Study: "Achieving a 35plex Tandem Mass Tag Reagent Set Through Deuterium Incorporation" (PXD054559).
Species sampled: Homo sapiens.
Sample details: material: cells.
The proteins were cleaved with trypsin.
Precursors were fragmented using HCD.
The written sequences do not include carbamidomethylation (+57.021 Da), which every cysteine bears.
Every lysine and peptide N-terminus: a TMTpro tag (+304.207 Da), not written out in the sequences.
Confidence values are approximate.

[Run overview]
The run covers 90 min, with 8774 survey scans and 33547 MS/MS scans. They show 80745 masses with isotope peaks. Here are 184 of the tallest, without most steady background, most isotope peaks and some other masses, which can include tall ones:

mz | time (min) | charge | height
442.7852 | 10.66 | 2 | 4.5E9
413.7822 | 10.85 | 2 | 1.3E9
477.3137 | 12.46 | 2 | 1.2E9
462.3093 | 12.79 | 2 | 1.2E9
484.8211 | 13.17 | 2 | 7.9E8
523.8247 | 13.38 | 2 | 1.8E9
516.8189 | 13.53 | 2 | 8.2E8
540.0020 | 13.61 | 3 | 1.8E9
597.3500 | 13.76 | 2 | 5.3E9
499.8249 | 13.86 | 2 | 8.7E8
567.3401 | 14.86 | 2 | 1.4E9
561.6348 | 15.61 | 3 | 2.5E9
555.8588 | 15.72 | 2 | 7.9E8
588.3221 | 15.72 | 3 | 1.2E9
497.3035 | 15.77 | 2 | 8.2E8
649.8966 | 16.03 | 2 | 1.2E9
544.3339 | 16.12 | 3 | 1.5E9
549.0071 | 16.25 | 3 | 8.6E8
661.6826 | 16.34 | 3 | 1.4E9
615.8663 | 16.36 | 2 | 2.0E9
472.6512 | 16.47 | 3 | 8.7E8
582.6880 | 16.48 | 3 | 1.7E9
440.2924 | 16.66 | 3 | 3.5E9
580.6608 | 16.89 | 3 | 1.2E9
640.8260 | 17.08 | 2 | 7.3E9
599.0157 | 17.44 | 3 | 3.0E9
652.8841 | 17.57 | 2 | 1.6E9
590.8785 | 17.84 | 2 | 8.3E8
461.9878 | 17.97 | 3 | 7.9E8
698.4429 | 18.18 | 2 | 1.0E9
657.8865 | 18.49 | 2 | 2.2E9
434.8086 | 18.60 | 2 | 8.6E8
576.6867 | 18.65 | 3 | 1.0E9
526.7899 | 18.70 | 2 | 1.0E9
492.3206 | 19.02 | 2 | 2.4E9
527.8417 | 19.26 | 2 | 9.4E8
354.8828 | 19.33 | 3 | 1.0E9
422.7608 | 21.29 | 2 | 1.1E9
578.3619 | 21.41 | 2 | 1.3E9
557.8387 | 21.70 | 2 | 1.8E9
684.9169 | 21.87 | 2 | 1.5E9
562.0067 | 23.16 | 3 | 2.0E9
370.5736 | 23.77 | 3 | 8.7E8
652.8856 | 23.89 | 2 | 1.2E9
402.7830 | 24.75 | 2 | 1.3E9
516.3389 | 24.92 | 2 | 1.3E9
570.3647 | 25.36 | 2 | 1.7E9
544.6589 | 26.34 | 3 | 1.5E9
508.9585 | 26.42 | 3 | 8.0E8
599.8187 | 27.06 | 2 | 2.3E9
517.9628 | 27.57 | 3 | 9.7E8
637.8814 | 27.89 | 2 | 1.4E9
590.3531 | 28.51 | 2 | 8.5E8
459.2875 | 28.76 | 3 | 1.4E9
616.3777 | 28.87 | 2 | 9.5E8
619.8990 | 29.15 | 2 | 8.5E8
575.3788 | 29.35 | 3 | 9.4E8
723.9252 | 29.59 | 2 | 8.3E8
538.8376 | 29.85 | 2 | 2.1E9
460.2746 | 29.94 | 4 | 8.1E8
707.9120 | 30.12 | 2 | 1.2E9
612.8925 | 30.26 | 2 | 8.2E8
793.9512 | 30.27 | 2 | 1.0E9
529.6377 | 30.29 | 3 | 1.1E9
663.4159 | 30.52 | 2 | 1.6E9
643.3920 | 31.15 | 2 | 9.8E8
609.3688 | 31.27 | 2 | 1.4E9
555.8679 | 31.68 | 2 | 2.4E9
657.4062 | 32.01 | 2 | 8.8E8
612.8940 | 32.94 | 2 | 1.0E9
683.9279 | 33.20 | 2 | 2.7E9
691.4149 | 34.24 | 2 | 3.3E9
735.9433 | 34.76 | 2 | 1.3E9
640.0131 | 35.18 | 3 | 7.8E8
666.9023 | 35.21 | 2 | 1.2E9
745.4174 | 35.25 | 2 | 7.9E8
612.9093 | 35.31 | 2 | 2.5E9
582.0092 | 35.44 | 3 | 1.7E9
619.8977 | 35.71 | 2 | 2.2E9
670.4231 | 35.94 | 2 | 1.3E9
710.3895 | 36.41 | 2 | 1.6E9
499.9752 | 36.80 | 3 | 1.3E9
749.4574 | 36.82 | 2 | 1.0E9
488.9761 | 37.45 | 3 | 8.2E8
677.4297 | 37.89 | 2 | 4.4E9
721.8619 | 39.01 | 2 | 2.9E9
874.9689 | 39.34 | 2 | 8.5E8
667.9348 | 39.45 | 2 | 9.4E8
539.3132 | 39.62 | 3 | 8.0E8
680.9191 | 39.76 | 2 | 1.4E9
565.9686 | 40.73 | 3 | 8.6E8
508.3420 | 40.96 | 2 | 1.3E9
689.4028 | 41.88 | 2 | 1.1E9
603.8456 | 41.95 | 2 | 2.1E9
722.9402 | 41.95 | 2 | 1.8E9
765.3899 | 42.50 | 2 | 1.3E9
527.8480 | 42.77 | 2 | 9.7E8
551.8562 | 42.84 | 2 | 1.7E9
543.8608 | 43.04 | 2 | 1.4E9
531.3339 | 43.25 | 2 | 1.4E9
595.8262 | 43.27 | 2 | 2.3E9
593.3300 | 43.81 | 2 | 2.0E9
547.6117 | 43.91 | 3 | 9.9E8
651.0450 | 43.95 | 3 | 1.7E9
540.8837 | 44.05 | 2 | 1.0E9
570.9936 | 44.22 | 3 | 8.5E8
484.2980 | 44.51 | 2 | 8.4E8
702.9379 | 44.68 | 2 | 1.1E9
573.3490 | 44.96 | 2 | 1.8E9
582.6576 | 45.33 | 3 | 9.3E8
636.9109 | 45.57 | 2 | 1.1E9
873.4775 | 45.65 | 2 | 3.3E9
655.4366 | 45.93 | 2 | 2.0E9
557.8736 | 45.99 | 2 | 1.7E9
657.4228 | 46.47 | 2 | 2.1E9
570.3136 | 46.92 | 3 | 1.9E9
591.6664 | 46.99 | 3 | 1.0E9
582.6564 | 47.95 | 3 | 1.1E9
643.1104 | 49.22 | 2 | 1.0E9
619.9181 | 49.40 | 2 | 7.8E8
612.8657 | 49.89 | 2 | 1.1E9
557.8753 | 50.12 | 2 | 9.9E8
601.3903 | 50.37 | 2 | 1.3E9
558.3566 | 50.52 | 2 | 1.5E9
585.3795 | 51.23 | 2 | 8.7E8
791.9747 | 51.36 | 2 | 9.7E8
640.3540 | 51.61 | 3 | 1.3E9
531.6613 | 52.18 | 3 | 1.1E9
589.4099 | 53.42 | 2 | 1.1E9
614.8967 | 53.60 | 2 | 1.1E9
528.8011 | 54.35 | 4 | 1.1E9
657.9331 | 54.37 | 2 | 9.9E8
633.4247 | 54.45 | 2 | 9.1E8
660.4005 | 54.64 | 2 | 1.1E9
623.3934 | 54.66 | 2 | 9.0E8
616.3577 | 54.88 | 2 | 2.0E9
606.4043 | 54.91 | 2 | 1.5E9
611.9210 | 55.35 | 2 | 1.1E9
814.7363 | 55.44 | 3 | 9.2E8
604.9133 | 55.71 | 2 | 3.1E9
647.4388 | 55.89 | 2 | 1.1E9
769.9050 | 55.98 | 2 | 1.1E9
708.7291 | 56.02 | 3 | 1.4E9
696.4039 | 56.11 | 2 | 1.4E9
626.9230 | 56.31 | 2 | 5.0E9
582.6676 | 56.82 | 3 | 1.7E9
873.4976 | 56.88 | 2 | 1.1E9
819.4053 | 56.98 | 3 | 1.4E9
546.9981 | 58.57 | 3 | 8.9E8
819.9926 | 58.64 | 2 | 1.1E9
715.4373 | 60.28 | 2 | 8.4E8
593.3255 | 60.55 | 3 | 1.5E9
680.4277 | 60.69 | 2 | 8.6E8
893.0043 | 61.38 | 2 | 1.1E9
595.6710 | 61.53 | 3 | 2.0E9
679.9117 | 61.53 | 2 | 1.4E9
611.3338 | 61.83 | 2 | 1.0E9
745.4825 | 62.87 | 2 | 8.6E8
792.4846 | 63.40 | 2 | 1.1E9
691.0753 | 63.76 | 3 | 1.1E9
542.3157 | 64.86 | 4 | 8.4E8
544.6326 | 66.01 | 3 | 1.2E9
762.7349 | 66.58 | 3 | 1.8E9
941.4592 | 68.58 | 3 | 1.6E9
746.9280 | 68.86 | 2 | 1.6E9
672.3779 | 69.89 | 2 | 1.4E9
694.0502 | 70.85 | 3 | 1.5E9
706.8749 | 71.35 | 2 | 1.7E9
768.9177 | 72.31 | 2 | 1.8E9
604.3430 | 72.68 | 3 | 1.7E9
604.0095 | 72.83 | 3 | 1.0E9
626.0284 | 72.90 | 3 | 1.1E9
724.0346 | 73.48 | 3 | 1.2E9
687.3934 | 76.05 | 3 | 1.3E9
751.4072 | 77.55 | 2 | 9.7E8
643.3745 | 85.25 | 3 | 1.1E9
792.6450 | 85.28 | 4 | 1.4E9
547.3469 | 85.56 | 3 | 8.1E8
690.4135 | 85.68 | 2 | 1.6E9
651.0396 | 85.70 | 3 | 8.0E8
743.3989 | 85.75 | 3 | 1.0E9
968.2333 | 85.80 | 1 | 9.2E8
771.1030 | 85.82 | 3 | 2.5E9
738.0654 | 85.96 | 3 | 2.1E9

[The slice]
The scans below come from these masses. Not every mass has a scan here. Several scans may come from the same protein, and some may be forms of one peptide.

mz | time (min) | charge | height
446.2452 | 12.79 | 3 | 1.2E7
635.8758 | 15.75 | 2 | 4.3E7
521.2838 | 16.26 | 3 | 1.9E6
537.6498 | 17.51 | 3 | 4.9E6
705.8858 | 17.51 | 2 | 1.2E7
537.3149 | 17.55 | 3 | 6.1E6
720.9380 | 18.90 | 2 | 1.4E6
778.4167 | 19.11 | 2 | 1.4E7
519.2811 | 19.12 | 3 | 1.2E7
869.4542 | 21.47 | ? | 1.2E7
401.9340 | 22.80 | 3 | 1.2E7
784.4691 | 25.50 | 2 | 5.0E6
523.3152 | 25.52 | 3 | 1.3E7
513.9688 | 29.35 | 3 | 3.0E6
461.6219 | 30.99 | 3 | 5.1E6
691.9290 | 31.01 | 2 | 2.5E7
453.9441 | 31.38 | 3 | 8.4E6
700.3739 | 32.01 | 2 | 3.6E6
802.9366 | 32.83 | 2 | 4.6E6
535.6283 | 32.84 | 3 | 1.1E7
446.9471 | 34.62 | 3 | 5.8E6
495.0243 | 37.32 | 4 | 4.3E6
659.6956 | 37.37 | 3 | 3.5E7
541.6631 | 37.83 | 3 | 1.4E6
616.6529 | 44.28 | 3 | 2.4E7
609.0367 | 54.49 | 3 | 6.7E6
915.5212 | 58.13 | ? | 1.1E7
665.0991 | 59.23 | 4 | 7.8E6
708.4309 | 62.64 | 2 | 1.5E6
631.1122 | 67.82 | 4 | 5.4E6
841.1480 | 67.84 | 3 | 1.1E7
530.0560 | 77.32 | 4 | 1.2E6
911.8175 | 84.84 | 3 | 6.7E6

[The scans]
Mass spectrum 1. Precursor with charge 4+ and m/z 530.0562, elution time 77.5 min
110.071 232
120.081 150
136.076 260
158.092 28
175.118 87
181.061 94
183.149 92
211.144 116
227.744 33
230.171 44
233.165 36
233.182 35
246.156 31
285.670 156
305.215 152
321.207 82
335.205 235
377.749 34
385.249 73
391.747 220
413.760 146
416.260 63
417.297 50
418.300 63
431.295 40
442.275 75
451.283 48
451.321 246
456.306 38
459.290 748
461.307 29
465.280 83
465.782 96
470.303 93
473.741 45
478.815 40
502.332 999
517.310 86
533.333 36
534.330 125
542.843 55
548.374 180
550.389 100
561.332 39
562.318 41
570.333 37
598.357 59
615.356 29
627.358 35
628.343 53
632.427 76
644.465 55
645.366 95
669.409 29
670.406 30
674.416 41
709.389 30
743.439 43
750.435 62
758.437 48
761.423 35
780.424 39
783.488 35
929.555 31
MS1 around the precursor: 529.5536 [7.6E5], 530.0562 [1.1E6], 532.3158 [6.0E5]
Annotation:
ion	m/z
y1	175.118
y2	246.156
y4	416.260
y5	517.310
y6	645.366
b1	442.275
b2	570.333
b2^2	285.670
b3^2	335.205
b4^2	391.747
b5	929.555
b5^2	465.280
y1-NH3	158.092
y6-H2O	627.358
y6-NH3	628.343
Imm-H	110.071
Imm-F	120.081
whole tag	305.215
b5^2 isotope	465.782
Best candidate: HQVLFIADEIQTGLAR picked at isotope +2
Est. probability: 0.99
Source protein: Ornithine aminotransferase, mitochondrial (OAT, P04181)

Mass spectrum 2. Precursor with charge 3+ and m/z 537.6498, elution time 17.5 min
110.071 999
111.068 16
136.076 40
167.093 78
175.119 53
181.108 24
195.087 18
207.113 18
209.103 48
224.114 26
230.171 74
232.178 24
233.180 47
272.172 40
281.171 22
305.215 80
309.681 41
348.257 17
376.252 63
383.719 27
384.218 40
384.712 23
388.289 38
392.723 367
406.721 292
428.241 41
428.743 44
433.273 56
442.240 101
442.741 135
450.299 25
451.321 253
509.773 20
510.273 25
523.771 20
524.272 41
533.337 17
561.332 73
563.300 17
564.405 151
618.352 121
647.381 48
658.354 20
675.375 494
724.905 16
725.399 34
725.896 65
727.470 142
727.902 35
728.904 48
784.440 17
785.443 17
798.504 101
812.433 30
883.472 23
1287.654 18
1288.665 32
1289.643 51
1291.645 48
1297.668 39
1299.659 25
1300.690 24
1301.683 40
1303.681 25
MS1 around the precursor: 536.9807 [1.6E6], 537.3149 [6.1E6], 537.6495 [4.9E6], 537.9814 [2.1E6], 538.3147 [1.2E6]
Annotation:
ion	m/z
y1	451.321
y2	564.405
y3	727.470
y4	798.504
b1	376.252
b2	433.273
b3	561.332
b4	618.352
b5	675.375
b6	812.433
b6^2	406.721
b7	883.472
b7^2	442.240
b8^2	523.771
b5-NH3	658.354
a1	348.257
a3	533.337
a5	647.381
a6	784.440
int(GH-CO)	167.093
int(HA-CO)	181.108
int(GH)	195.087
int(HA)	209.103
Imm-H	110.071
Imm-Y	136.076
whole tag	305.215
b7^2 isotope	442.741
b8^2 isotope	524.272
a6 isotope	785.443
Best candidate: AGQGGHAYLK picked at isotope +1
Est. probability: 0.99
Source protein: Magnesium transporter NIPA2 (NIPA2, Q8N8Q9)

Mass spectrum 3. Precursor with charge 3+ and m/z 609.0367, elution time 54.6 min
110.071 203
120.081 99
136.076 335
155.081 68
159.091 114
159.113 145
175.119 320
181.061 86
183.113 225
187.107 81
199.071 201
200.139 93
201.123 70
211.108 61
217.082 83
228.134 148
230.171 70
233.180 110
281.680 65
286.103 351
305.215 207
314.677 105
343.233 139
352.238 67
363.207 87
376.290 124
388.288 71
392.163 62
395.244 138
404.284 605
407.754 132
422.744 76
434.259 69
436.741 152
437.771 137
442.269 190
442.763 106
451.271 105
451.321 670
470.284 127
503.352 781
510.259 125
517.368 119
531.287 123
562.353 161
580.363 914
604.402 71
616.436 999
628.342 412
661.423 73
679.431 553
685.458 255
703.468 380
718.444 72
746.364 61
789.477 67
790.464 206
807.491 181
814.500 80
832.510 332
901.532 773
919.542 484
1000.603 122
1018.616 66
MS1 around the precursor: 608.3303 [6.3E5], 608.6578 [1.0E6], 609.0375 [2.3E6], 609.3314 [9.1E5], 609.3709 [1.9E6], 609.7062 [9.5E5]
Annotation:
ion	m/z
y1	451.321
y2	580.363
y3	679.431
y4	807.491
b1	404.284
b2	503.352
b3	616.436
b4	703.468
b5	832.510
b6	919.542
b7	1018.616
y2-H2O	562.353
y2-H2O^2	281.680
y3-H2O	661.423
y4-H2O	789.477
y4-NH3	790.464
y4-H2O^2	395.244
b4-H2O	685.458
b5-H2O	814.500
b6-H2O	901.532
b7-H2O	1000.603
a1	376.290
int(SV-CO)	159.113
int(LS-H2O)	183.113
int(SV)	187.107
int(SE-H2O)	199.071
int(VQ-CO)	200.139
int(LS)	201.123
int(SE)	217.082
int(VQ)	228.134
whole tag	305.215
Best candidate: VVLSESVQVEK
Est. probability: 0.99
Source protein: Periplakin (PPL, O60437)

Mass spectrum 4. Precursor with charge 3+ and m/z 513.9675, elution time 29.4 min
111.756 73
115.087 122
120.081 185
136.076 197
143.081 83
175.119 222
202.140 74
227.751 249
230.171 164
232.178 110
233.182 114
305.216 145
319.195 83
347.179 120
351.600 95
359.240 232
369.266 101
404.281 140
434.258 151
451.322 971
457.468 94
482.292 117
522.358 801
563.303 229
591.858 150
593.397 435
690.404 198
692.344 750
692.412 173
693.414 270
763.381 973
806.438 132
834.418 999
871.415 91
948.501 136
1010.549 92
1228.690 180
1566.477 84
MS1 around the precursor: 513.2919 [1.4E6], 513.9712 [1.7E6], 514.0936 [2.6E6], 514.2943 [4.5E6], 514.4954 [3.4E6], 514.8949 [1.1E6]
Annotation:
ion	m/z
y1	451.322
y2	522.358
y3	593.397
b1	434.258
b2	563.303
b3	692.344
b4	763.381
b5	834.418
int(AA-CO)	115.087
int(AA)	143.081
whole tag	305.216
Best candidate: EEEAALAAK
Est. probability: 0.99
Source protein: Periplakin (PPL, O60437)

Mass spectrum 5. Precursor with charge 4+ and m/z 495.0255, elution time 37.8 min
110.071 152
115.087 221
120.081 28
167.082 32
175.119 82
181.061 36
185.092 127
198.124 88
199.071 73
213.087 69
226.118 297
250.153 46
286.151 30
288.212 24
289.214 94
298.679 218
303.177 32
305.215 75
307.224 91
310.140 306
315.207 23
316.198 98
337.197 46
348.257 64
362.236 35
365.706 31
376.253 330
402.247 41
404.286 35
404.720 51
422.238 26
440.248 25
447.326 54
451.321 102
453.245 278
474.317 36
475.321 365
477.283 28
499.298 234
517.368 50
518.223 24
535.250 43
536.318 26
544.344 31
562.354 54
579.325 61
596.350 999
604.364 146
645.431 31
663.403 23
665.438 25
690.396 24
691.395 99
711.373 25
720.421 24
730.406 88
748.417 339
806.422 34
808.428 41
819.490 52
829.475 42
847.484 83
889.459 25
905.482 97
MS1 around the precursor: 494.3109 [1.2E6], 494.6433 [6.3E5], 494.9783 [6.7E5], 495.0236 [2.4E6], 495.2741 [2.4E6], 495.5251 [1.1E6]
Annotation:
ion	m/z
y1	175.119
y2	303.177
y3	402.247
y4	499.298
y4^2	250.153
y5	596.350
y5^2	298.679
y6	711.373
y7	808.428
y7^2	404.720
y8	905.482
y8^2	453.245
b1	376.253
b2	475.321
b3	604.364
b4	691.395
b5	748.417
b6	847.484
y2-NH3	286.151
y5-NH3	579.325
b5-H2O	730.406
b6-H2O	829.475
a1	348.257
a2	447.326
a4	663.403
a5	720.421
a6	819.490
int(PD-CO)	185.092
int(PQ-CO)	198.124
int(PD)	213.087
int(PQ)	226.118
int(PPD)	310.140
int(VPQP)	422.238
int(PQPPD)	535.250
whole tag	305.215
Best candidate: AVESGVPQPPDPPVQR
Est. probability: 0.99
Source protein: BRCA2 and CDKN1A-interacting protein (BCCIP, Q9P287)

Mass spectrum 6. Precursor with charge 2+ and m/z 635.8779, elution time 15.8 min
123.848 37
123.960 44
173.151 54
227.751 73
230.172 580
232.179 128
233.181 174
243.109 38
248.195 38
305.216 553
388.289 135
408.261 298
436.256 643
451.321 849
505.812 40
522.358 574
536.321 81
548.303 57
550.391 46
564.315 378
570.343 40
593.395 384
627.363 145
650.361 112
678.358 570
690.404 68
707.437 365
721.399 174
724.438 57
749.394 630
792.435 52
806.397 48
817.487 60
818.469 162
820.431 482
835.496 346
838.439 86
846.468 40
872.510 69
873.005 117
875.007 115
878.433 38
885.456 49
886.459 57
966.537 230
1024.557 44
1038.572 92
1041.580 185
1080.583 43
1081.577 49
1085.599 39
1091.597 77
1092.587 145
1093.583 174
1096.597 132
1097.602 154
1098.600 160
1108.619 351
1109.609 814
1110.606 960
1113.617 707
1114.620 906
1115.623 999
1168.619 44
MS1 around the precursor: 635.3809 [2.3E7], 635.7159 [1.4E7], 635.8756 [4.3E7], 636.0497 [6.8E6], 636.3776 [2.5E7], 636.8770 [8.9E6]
Annotation:
ion	m/z
y1	451.321
y4	707.437
y6	835.496
b1	436.256
b3	564.315
b6	820.431
y6-NH3	818.469
a1	408.261
a3	536.321
a6	792.435
parent-NH3^2	627.363
whole tag	305.216
Best candidate: MGAAQGK
Est. probability: 0.70
Other candidates: anything else (0.30)
Source protein: Isoform 4 of Actin-associated protein FAM107A (FAM107A, O95990-4), if the peptide is right

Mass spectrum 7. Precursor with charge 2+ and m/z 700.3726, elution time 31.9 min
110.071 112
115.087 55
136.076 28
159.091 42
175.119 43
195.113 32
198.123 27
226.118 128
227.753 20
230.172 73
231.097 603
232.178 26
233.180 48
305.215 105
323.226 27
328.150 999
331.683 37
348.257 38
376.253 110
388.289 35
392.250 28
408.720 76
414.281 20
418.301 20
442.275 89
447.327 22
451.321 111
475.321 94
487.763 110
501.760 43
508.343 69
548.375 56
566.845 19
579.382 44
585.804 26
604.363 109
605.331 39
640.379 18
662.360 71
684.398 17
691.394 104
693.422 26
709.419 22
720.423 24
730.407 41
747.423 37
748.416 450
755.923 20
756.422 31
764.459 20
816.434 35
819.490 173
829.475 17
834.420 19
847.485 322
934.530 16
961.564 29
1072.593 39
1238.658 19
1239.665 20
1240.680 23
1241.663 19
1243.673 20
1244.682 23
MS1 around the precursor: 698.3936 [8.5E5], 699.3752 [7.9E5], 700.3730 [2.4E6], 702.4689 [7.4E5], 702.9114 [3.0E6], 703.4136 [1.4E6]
Relative to scan 5, this peptide measures about 577.34 Da lighter. Shared peaks include that scan's b1, b2, b3, b4, b5 and b6.
Annotation:
ion	m/z
y2	231.097
y3	328.150
b1	376.253
b2	475.321
b3	604.363
b4	691.394
b5	748.416
b6	847.485
b8	1072.593
b5-H2O	730.407
b6-H2O	829.475
a1	348.257
a2	447.327
a5	720.423
a6	819.490
int(PP)	195.113
int(PQ-CO)	198.123
int(PQ)	226.118
whole tag	305.215
Best candidate: AVESGVPQPPD
Est. probability: 0.99
Source protein: BRCA2 and CDKN1A-interacting protein (BCCIP, Q9P287)

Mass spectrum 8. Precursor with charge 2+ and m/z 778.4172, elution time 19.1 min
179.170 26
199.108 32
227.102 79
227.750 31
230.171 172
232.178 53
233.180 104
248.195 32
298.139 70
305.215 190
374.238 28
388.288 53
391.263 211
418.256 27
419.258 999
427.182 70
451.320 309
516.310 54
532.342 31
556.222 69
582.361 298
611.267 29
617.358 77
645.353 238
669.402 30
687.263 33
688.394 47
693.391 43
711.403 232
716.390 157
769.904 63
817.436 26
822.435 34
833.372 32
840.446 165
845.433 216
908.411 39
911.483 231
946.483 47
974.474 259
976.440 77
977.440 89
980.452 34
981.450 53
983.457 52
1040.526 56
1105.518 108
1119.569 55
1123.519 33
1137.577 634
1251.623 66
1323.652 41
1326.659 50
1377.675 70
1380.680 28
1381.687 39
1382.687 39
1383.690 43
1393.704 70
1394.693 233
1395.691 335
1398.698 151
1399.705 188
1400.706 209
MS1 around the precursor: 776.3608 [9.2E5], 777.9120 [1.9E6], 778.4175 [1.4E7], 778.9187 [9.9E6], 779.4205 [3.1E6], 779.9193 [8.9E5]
Annotation:
ion	m/z
y1	451.320
y2	582.361
y3	711.403
y4	840.446
y5	911.483
y6	1040.526
y7	1137.577
b1	419.258
b2	516.310
b3	645.353
b4	716.390
b5	845.433
b6	974.474
b7	1105.518
y3-H2O	693.391
y4-H2O	822.435
y7-H2O	1119.569
a1	391.263
a3	617.358
a4	688.394
a5	817.436
a6	946.483
parent-NH3^2	769.904
int(PE-CO)	199.108
int(PE)	227.102
int(PEA)	298.139
int(PEAE)	427.182
int(PEAEE)	556.222
int(PEAEEM)	687.263
whole tag	305.215
Best candidate: NPEAEEMK
Est. probability: 0.99
Source protein: CUE domain-containing protein 2 (CUEDC2, Q9H467)

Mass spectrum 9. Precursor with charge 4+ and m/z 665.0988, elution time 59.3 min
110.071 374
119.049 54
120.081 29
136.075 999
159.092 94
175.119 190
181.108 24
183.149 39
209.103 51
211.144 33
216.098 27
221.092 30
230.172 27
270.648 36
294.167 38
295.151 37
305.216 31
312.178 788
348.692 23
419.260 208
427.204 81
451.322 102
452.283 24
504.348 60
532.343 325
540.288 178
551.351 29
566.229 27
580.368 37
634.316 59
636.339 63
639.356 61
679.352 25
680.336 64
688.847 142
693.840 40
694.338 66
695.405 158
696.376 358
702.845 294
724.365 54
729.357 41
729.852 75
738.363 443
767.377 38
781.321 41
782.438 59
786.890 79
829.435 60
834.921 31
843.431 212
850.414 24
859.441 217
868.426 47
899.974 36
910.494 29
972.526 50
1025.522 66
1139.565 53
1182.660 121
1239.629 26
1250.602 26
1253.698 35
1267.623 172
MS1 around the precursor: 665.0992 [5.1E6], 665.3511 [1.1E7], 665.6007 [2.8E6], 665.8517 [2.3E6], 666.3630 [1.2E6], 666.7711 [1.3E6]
Annotation:
ion	m/z
y1	175.119
y2	312.178
y3	427.204
y4	540.288
y4^2	270.648
y5	639.356
y6	696.376
y6^2	348.692
y7	859.441
y8	972.526
y10	1182.660
y11	1253.698
b1	419.260
b2	532.343
b3	695.405
b4	782.438
b5	910.494
b6	1025.522
b7	1139.565
b8	1267.623
b9^2	702.845
b10^2	738.363
b11^2	786.890
b12^2	843.431
b13^2	899.974
y2-H2O	294.167
y2-NH3	295.151
y6-NH3	679.352
b8-NH3	1250.602
b9-H2O^2	693.840
b9-NH3^2	694.338
b10-H2O^2	729.357
b10-NH3^2	729.852
b12-NH3^2	834.921
a2	504.348
a8	1239.629
int(HA-CO)	181.108
int(PL-CO)	183.149
int(HA)	209.103
int(PL)	211.144
int(SQ)	216.098
int(YG)	221.092
Imm-H	110.071
Imm-Y	136.075
whole tag	305.216
Best candidate: NLYSQDNQHAPLLYGVLDHR
Est. probability: 0.99
Source protein: DNA-directed RNA polymerase III subunit RPC1 (POLR3A, O14802)

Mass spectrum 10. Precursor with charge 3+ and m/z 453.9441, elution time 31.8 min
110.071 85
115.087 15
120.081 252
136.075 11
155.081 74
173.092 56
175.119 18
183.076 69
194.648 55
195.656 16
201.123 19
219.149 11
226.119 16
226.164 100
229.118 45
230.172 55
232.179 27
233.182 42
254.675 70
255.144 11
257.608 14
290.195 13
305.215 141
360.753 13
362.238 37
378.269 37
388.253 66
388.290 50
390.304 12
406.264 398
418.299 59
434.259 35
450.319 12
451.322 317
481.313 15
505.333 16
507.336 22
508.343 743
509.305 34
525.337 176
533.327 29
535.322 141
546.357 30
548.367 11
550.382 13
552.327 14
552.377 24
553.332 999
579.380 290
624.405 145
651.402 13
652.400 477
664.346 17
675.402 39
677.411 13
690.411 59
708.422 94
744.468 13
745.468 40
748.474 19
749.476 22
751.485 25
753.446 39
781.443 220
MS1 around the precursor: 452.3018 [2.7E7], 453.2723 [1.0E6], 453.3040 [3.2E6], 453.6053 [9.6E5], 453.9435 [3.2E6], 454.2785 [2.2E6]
Annotation:
ion	m/z
y1	451.322
y1^2	226.164
y2	508.343
y2^2	254.675
y3	579.380
y3^2	290.195
y4	708.422
b1	406.264
b2	553.332
b3	652.400
b4	781.443
y4-H2O	690.411
b2-H2O	535.322
a1	378.269
a2	525.337
a3	624.405
a4	753.446
int(VE-CO)	201.123
int(VE)	229.118
Imm-F	120.081
whole tag	305.215
Best candidate: TFVEAGK
Est. probability: 0.98
Source protein: BRCA2 and CDKN1A-interacting protein (BCCIP, Q9P287)

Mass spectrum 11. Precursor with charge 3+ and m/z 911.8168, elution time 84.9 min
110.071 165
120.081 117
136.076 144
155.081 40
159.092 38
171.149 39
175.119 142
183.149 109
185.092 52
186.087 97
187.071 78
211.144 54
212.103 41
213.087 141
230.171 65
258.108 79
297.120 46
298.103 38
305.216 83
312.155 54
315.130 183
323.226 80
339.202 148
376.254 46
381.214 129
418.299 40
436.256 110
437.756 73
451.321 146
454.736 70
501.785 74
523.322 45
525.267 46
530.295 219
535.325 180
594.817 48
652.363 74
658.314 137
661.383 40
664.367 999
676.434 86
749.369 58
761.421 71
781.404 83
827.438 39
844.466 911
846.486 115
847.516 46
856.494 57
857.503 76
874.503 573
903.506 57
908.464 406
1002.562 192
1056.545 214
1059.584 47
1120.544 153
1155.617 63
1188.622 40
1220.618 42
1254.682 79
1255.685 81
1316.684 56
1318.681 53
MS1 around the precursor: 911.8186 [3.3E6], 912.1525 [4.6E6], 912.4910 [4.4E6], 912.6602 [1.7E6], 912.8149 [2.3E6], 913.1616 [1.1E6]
Annotation:
ion	m/z
y1	175.119
y8	908.464
y8^2	454.736
y10	1120.544
y12	1318.681
b1	436.256
b2	535.325
b3	664.367
b4	761.421
b5	874.503
b6	1002.562
b7	1059.584
b8	1188.622
b10	1316.684
y8-CH4SO	844.466
y10-CH4SO	1056.545
y11-CH4SO	1155.617
y12-CH4SO	1254.682
b5-H2O	856.494
int(PG)	155.081
int(PI-CO)	183.149
int(PD-CO)	185.092
int(QG)	186.087
int(GE)	187.071
int(PI)	211.144
int(PD)	213.087
int(GEA)	258.108
int(QGE-H2O)	297.120
int(VPD)	312.155
int(QGE)	315.130
int(PIQ)	339.202
int(PIQGE)	525.267
Imm-Y	136.076
whole tag	305.216
y12-CH4SO isotope	1255.685
Best candidate: MVEPIQGEAGVVVPDPGYLM(ox)GVR
Est. probability: 0.95
Source protein: Ornithine aminotransferase, mitochondrial (OAT, P04181)

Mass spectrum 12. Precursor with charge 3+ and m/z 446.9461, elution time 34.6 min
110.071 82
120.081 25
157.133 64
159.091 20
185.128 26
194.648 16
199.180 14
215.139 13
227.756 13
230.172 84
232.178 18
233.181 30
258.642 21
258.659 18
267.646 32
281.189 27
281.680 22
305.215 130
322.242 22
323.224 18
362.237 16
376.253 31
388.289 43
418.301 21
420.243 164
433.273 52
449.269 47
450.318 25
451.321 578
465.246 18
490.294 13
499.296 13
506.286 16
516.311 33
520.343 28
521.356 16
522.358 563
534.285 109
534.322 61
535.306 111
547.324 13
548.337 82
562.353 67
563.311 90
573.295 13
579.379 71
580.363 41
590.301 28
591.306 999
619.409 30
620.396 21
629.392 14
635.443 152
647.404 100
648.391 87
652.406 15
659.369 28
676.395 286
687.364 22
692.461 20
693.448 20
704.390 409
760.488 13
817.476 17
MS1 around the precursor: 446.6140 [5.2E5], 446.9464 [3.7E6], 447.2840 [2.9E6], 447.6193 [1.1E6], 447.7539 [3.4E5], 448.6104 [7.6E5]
Annotation:
ion	m/z
y1	451.321
y2	522.358
y3	635.443
b1	420.243
b2	534.285
b3	591.306
b4	704.390
b5	817.476
b3-H2O	573.295
b4-NH3	687.364
a2	506.286
a3	563.311
a4	676.395
int(LA-CO)	157.133
int(LA)	185.128
whole tag	305.215
Best candidate: DNGLLAK
Est. probability: 0.99
Source protein: Ornithine aminotransferase, mitochondrial (OAT, P04181)

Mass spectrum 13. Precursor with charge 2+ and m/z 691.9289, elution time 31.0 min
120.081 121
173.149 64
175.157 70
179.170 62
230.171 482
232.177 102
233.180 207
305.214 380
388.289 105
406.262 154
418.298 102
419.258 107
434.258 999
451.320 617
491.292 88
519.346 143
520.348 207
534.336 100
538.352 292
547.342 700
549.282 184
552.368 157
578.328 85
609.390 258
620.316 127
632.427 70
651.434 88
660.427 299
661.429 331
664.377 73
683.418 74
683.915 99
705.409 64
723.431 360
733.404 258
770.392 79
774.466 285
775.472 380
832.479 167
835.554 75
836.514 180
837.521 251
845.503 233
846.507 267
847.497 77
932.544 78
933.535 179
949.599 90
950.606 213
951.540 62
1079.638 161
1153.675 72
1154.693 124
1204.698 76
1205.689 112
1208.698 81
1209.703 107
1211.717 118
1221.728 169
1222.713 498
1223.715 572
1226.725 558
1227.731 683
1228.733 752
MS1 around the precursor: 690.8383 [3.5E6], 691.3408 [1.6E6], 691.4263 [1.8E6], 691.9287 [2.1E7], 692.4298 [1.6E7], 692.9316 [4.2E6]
Annotation:
ion	m/z
y1	451.320
y2	538.352
y3	609.390
y4	723.431
y5	836.514
y6	949.599
b1	434.258
b2	547.342
b3	660.427
b4	774.466
b5	845.503
b6	932.544
y2-H2O	520.348
a1	406.262
a2	519.346
a3	632.427
parent-NH3^2	683.418
whole tag	305.214
parent-NH3^2 isotope	683.915
Best candidate: EIINASK
Est. probability: 0.99
Source protein: DNA-directed RNA polymerase III subunit RPC1 (POLR3A, O14802)

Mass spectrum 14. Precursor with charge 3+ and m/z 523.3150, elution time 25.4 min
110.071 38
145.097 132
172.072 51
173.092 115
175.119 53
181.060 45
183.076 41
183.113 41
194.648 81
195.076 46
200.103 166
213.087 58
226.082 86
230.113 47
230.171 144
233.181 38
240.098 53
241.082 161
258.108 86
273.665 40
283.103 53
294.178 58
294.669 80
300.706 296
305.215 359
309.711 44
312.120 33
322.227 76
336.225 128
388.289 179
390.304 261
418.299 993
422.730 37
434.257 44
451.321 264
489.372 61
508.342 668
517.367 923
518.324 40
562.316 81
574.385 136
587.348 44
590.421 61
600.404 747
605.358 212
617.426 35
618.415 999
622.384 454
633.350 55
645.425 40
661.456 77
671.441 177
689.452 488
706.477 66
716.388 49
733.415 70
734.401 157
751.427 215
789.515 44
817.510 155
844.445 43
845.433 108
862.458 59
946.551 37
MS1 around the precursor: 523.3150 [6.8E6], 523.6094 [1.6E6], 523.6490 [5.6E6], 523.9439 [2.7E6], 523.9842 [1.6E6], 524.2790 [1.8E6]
Annotation:
ion	m/z
y1	451.321
y2	508.342
y3	622.384
y4	751.427
b1	418.299
b2	517.367
b3	618.415
b4	689.452
b5	817.510
b6	946.551
y3-NH3	605.358
y4-H2O	733.415
y4-NH3	734.401
y5-NH3	862.458
b3-H2O	600.404
b4-H2O	671.441
a1	390.304
a2	489.372
a3	590.421
a4	661.456
a5	789.515
int(TA-CO)	145.097
int(NG)	172.072
int(TA)	173.092
int(AQ)	200.103
int(QE-CO)	230.113
int(QE-H2O)	240.098
int(QE)	258.108
whole tag	305.215
Best candidate: IVTAQENGK
Est. probability: 0.99
Source protein: WD repeat-containing protein 44 (WDR44, Q5JSH3)

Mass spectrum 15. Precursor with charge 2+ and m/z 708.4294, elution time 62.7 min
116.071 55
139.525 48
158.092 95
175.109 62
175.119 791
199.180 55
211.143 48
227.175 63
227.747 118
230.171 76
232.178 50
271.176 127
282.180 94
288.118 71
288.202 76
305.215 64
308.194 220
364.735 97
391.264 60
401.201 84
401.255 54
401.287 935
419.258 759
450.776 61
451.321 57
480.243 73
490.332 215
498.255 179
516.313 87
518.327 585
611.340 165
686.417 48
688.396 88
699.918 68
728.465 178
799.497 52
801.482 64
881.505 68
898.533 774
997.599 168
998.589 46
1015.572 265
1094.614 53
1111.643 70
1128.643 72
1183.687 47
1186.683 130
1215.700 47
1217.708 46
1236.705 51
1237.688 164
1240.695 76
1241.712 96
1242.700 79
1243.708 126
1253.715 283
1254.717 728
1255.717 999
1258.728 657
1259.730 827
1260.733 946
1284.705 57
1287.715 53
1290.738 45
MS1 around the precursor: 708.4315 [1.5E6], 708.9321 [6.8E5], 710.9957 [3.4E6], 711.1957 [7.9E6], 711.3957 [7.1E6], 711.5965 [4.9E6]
Annotation:
ion	m/z
y1	175.119
y2	288.202
y3	401.287
y4	516.313
y6	688.396
y7	801.482
y8	898.533
y9	997.599
b1	419.258
b2	518.327
b4	728.465
b5	799.497
b7	1015.572
b8	1128.643
y1-NH3	158.092
y2-NH3	271.176
y8-NH3	881.505
b8-NH3	1111.643
a1	391.264
a2	490.332
parent-NH3^2	699.918
int(LI-CO)	199.180
int(PL)	211.143
int(LI)	227.175
int(PLA)	282.180
int(ATD)	288.118
int(LATD)	401.201
int(PLATD)	498.255
int(PLATDL)	611.340
whole tag	305.215
Best candidate: NVPLATDLIR
Est. probability: 0.99
Source protein: Cyclin-G1 (CCNG1, P51959)

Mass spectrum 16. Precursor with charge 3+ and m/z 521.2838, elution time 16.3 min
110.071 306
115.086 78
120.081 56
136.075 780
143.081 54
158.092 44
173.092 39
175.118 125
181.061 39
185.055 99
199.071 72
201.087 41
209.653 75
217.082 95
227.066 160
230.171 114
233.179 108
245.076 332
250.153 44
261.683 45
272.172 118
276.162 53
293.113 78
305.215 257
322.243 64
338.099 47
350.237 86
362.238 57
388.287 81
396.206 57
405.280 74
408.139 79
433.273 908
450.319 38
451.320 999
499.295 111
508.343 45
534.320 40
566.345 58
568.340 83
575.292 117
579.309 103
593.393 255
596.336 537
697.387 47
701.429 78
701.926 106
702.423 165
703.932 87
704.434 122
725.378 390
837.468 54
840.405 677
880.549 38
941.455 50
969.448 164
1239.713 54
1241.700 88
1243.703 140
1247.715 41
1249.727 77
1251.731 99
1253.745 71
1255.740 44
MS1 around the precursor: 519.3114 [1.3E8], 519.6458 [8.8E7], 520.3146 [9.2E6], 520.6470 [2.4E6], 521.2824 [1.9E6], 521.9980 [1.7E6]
Annotation:
ion	m/z
y1	451.320
y2^2	261.683
y3	593.393
y5	837.468
b1	433.273
b2	596.336
b3	725.378
b4	840.405
b5	969.448
b2-NH3	579.309
a1	405.280
a2	568.340
a3	697.387
a5	941.455
int(AA-CO)	115.086
int(AA)	143.081
int(EA-CO)	173.092
int(EA)	201.087
int(ED-CO)	217.082
int(ED-H2O)	227.066
int(ED)	245.076
int(YE)	293.113
int(YED)	408.139
Imm-Y	136.075
whole tag	305.215
Best candidate: QYEDEAAK
Est. probability: 0.99
Source protein: Periplakin (PPL, O60437)

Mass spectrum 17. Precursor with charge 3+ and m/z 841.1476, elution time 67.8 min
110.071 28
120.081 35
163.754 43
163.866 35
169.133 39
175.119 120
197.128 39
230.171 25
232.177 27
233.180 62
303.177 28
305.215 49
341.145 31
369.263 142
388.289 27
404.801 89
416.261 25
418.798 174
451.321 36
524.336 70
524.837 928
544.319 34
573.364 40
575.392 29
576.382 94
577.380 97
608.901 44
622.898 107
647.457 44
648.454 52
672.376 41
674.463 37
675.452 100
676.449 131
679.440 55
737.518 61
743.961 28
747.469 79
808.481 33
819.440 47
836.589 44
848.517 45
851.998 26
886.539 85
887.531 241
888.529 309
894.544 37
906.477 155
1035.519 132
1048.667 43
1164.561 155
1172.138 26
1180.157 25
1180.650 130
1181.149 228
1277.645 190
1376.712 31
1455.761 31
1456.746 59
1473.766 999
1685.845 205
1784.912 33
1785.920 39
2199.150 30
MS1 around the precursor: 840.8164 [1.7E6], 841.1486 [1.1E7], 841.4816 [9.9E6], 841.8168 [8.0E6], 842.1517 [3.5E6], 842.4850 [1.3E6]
Annotation:
ion	m/z
y1	175.119
y2	303.177
y3	416.261
y4	544.319
y5	672.376
y6	819.440
y7	906.477
y8	1035.519
y9	1164.561
y10	1277.645
y11	1376.712
y12	1473.766
y14	1685.845
y15	1784.912
b1	737.518
b1^2	369.263
b2	836.589
b2^2	418.798
b4	1048.667
b4^2	524.837
b5^2	573.364
b6^2	622.898
b7^2	679.440
b8^2	743.961
b9^2	808.481
b10^2	851.998
y12-H2O	1455.761
y12-NH3	1456.746
int(VP-CO)	169.133
int(VP)	197.128
Imm-F	120.081
whole tag	305.215
y15 isotope	1785.920
Best candidate: KVPDPVLEESFQQLQR
Est. probability: 0.99
Source protein: Periplakin (PPL, O60437)

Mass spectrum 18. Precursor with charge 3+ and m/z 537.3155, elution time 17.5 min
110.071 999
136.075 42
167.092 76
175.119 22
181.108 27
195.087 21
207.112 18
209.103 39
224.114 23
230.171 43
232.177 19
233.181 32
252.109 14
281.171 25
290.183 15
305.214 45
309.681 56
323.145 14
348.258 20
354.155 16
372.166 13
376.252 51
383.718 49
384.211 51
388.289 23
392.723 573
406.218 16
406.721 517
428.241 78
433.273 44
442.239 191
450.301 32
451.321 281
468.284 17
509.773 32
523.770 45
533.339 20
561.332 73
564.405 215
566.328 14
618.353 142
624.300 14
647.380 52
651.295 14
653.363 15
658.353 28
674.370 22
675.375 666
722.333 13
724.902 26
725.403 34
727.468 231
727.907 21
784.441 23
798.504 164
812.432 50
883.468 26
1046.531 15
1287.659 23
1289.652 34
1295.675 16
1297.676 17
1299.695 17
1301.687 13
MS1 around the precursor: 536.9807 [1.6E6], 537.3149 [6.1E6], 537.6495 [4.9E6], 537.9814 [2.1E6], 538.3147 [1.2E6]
Annotation:
ion	m/z
y1	451.321
y2	564.405
y3	727.468
y4	798.504
y5^2	468.284
b1	376.252
b2	433.273
b3	561.332
b4	618.353
b5	675.375
b6	812.432
b6^2	406.721
b7	883.468
b7^2	442.239
b8	1046.531
b8^2	523.770
b5-NH3	658.353
a1	348.258
a3	533.339
a5	647.380
a6	784.441
int(GH-CO)	167.092
int(HA-CO)	181.108
int(GH)	195.087
int(HA)	209.103
int(GGH)	252.109
int(GGHA)	323.145
int(HAY)	372.166
Imm-H	110.071
Imm-Y	136.075
whole tag	305.214
Best candidate: AGQGGHAYLK
Est. probability: 0.99
Source protein: Magnesium transporter NIPA2 (NIPA2, Q8N8Q9)

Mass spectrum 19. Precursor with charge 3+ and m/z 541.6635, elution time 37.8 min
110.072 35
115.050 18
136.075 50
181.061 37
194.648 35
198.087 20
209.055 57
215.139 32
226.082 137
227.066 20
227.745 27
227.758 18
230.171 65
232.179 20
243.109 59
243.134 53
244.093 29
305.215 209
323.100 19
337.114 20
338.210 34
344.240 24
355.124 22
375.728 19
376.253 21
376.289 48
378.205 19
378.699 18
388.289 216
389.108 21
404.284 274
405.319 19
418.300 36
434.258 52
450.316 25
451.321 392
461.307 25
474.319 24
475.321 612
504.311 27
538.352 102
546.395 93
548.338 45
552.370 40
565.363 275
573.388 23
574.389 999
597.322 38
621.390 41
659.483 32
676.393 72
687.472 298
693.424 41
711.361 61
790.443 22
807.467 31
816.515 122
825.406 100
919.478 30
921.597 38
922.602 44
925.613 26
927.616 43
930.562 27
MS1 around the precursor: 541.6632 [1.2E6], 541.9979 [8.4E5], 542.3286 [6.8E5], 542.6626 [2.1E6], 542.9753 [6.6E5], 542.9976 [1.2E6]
Annotation:
ion	m/z
y1	451.321
y2	565.363
y3	693.424
y4	807.467
b1	404.284
b2	475.321
b3	574.389
b4	687.472
b5	816.515
b6	930.562
y2-NH3	548.338
y3-NH3	676.393
y4-NH3	790.443
y5-NH3	919.478
a1	376.289
a3	546.395
a4	659.483
int(LE-CO)	215.139
int(EN-H2O)	226.082
int(NQ)	243.109
int(LE)	243.134
int(EN)	244.093
whole tag	305.215
Best candidate: VAVLENQNK
Est. probability: 0.99
Source protein: Isoform 2 of Cyclic AMP-responsive element-binding protein 1 (CREB1, P16220-1) (or a close relative)

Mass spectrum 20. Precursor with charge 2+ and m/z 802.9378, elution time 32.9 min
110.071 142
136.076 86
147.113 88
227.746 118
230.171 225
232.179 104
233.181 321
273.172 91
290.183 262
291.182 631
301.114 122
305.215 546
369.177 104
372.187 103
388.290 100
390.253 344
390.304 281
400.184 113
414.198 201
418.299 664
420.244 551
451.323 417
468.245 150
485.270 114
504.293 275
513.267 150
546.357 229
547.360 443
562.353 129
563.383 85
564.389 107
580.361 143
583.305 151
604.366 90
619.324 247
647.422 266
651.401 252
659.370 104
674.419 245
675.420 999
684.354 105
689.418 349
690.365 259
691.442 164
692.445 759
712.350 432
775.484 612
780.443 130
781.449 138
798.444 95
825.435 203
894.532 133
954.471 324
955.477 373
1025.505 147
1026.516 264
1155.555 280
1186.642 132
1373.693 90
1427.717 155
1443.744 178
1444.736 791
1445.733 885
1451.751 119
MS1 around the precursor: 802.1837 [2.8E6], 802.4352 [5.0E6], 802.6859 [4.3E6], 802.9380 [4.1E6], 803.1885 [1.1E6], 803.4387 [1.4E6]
Annotation:
ion	m/z
y1	451.323
y2	580.361
y3	651.401
y4	780.443
b1	420.244
b2	583.305
b3	712.350
b4	825.435
b5	954.471
b6	1025.505
y2-H2O	562.353
a3	684.354
Imm-Y	136.076
whole tag	305.215
b5 isotope	955.477
Best candidate: DYELEAEK
Est. probability: 0.99
Source protein: Periplakin (PPL, O60437)

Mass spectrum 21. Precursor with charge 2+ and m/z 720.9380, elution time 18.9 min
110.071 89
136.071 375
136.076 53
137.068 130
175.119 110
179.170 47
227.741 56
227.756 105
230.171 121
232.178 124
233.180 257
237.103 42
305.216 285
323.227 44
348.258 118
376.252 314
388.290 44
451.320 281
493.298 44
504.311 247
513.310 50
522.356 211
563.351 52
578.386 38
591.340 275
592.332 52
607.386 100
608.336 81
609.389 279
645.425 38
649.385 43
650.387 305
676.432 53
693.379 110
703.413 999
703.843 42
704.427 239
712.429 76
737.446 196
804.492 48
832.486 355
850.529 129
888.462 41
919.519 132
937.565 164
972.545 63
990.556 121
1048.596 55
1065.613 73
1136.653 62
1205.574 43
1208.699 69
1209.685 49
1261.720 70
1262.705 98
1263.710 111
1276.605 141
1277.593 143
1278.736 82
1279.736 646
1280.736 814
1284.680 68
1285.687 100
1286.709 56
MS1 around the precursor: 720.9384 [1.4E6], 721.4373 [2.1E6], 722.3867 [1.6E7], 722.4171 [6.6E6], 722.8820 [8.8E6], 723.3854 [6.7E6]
Annotation:
ion	m/z
y1	451.320
y2	522.356
y3	609.389
y4	737.446
y5	850.529
y6	937.565
y7	1065.613
b1	376.252
b2	504.311
b3	591.340
b4	704.427
b5	832.486
b6	919.519
b7	990.556
y7-NH3	1048.596
b7-H2O	972.545
a1	348.258
a3	563.351
a4	676.432
a5	804.492
parent-NH3^2	712.429
whole tag	305.216
Best candidate: AQSLQSAK
Est. probability: 0.99
Source protein: Periplakin (PPL, O60437)

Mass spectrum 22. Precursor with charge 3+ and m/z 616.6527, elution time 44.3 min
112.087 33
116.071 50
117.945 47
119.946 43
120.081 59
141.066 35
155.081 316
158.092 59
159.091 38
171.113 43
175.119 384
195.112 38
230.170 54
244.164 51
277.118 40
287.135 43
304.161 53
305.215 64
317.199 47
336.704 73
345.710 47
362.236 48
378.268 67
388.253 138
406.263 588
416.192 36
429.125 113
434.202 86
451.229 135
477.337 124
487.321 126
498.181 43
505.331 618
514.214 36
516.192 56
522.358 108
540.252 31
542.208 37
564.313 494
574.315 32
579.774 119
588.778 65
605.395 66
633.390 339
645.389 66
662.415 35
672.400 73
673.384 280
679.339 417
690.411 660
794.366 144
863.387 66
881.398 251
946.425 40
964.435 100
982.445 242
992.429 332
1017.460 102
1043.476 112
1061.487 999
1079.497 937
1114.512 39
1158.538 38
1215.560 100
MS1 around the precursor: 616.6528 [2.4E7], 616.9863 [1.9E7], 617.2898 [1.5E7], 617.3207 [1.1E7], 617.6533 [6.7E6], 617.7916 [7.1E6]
Annotation: nothing assigned
Best candidate: no peptide assigned

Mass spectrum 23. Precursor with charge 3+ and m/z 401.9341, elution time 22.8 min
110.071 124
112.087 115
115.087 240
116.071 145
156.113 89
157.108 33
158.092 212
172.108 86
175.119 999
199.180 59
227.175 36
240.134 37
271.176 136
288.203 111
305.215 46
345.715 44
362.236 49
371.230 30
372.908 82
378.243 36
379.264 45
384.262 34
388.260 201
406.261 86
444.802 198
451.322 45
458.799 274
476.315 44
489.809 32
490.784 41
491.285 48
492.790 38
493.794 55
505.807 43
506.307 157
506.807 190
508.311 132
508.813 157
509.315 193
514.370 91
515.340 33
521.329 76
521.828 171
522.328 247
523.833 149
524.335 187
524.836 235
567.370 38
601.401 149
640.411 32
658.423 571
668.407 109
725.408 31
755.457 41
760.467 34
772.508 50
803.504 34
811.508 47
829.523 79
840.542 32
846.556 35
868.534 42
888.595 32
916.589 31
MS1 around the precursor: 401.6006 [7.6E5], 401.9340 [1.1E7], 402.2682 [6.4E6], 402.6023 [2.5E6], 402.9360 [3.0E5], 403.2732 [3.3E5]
Annotation: nothing assigned
Best candidate: unassigned

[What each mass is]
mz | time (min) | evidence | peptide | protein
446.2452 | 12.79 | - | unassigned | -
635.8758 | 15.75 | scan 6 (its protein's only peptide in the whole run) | MGAAQGK (uncertain) | FAM107A, if the peptide is right (rests on one peptide)
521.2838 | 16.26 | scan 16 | QYEDEAAK | PPL
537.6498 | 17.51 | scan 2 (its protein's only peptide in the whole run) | AGQGGHAYLK picked at isotope +1 | NIPA2 (rests on one peptide)
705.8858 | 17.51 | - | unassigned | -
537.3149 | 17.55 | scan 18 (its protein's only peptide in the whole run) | AGQGGHAYLK | NIPA2 (rests on one peptide)
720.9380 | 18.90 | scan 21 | AQSLQSAK | PPL
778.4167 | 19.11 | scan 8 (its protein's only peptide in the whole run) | NPEAEEMK | CUEDC2 (rests on one peptide)
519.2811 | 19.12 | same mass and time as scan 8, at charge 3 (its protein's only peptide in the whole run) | NPEAEEMK | CUEDC2 (rests on one peptide)
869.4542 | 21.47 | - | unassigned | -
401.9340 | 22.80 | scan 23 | unassigned | -
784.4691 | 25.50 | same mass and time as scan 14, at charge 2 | IVTAQENGK | WDR44
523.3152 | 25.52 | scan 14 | IVTAQENGK | WDR44
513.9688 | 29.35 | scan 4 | EEEAALAAK | PPL
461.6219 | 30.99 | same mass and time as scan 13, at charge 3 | EIINASK | POLR3A
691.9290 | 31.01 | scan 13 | EIINASK | POLR3A
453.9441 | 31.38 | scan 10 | TFVEAGK | BCCIP
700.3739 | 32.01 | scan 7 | AVESGVPQPPD | BCCIP
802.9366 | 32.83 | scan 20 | DYELEAEK | PPL
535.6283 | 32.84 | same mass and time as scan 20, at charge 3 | DYELEAEK | PPL
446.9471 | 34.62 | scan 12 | DNGLLAK | OAT
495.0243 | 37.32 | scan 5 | AVESGVPQPPDPPVQR | BCCIP
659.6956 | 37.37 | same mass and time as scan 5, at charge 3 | AVESGVPQPPDPPVQR | BCCIP
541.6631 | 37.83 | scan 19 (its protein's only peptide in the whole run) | VAVLENQNK | CREB1 (or a close relative) (rests on one peptide)
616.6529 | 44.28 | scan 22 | unassigned | -
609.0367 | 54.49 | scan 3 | VVLSESVQVEK | PPL
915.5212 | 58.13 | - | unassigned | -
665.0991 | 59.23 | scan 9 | NLYSQDNQHAPLLYGVLDHR | POLR3A
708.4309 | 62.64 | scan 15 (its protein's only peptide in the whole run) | NVPLATDLIR | CCNG1 (rests on one peptide)
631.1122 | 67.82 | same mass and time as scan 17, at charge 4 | KVPDPVLEESFQQLQR | PPL
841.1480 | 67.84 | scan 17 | KVPDPVLEESFQQLQR | PPL
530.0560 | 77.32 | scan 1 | HQVLFIADEIQTGLAR picked at isotope +2 | OAT
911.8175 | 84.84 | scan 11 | MVEPIQGEAGVVVPDPGYLM(ox)GVR | OAT

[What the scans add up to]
- Scans 1, 11 and 12: 3 peptides of Ornithine aminotransferase, mitochondrial (OAT, P04181). These scans cover residues 228-250, 256-271 and 399-405 of its 439 residues.
- Scans 3, 4, 16, 17, 20 and 21: 6 peptides of Periplakin (PPL, O60437). These scans cover residues 722-729, 800-807, 837-845, 940-955, 1136-1143 and 1499-1509 of its 1756 residues.
- Scans 5, 7 and 10: 3 peptides of BRCA2 and CDKN1A-interacting protein (BCCIP, Q9P287). These scans cover residues 9-24 and 225-231 of its 314 residues.
- Scans 9 and 13: 2 peptides of DNA-directed RNA polymerase III subunit RPC1 (POLR3A, O14802). These scans cover residues 40-59 and 1072-1078 of its 1390 residues.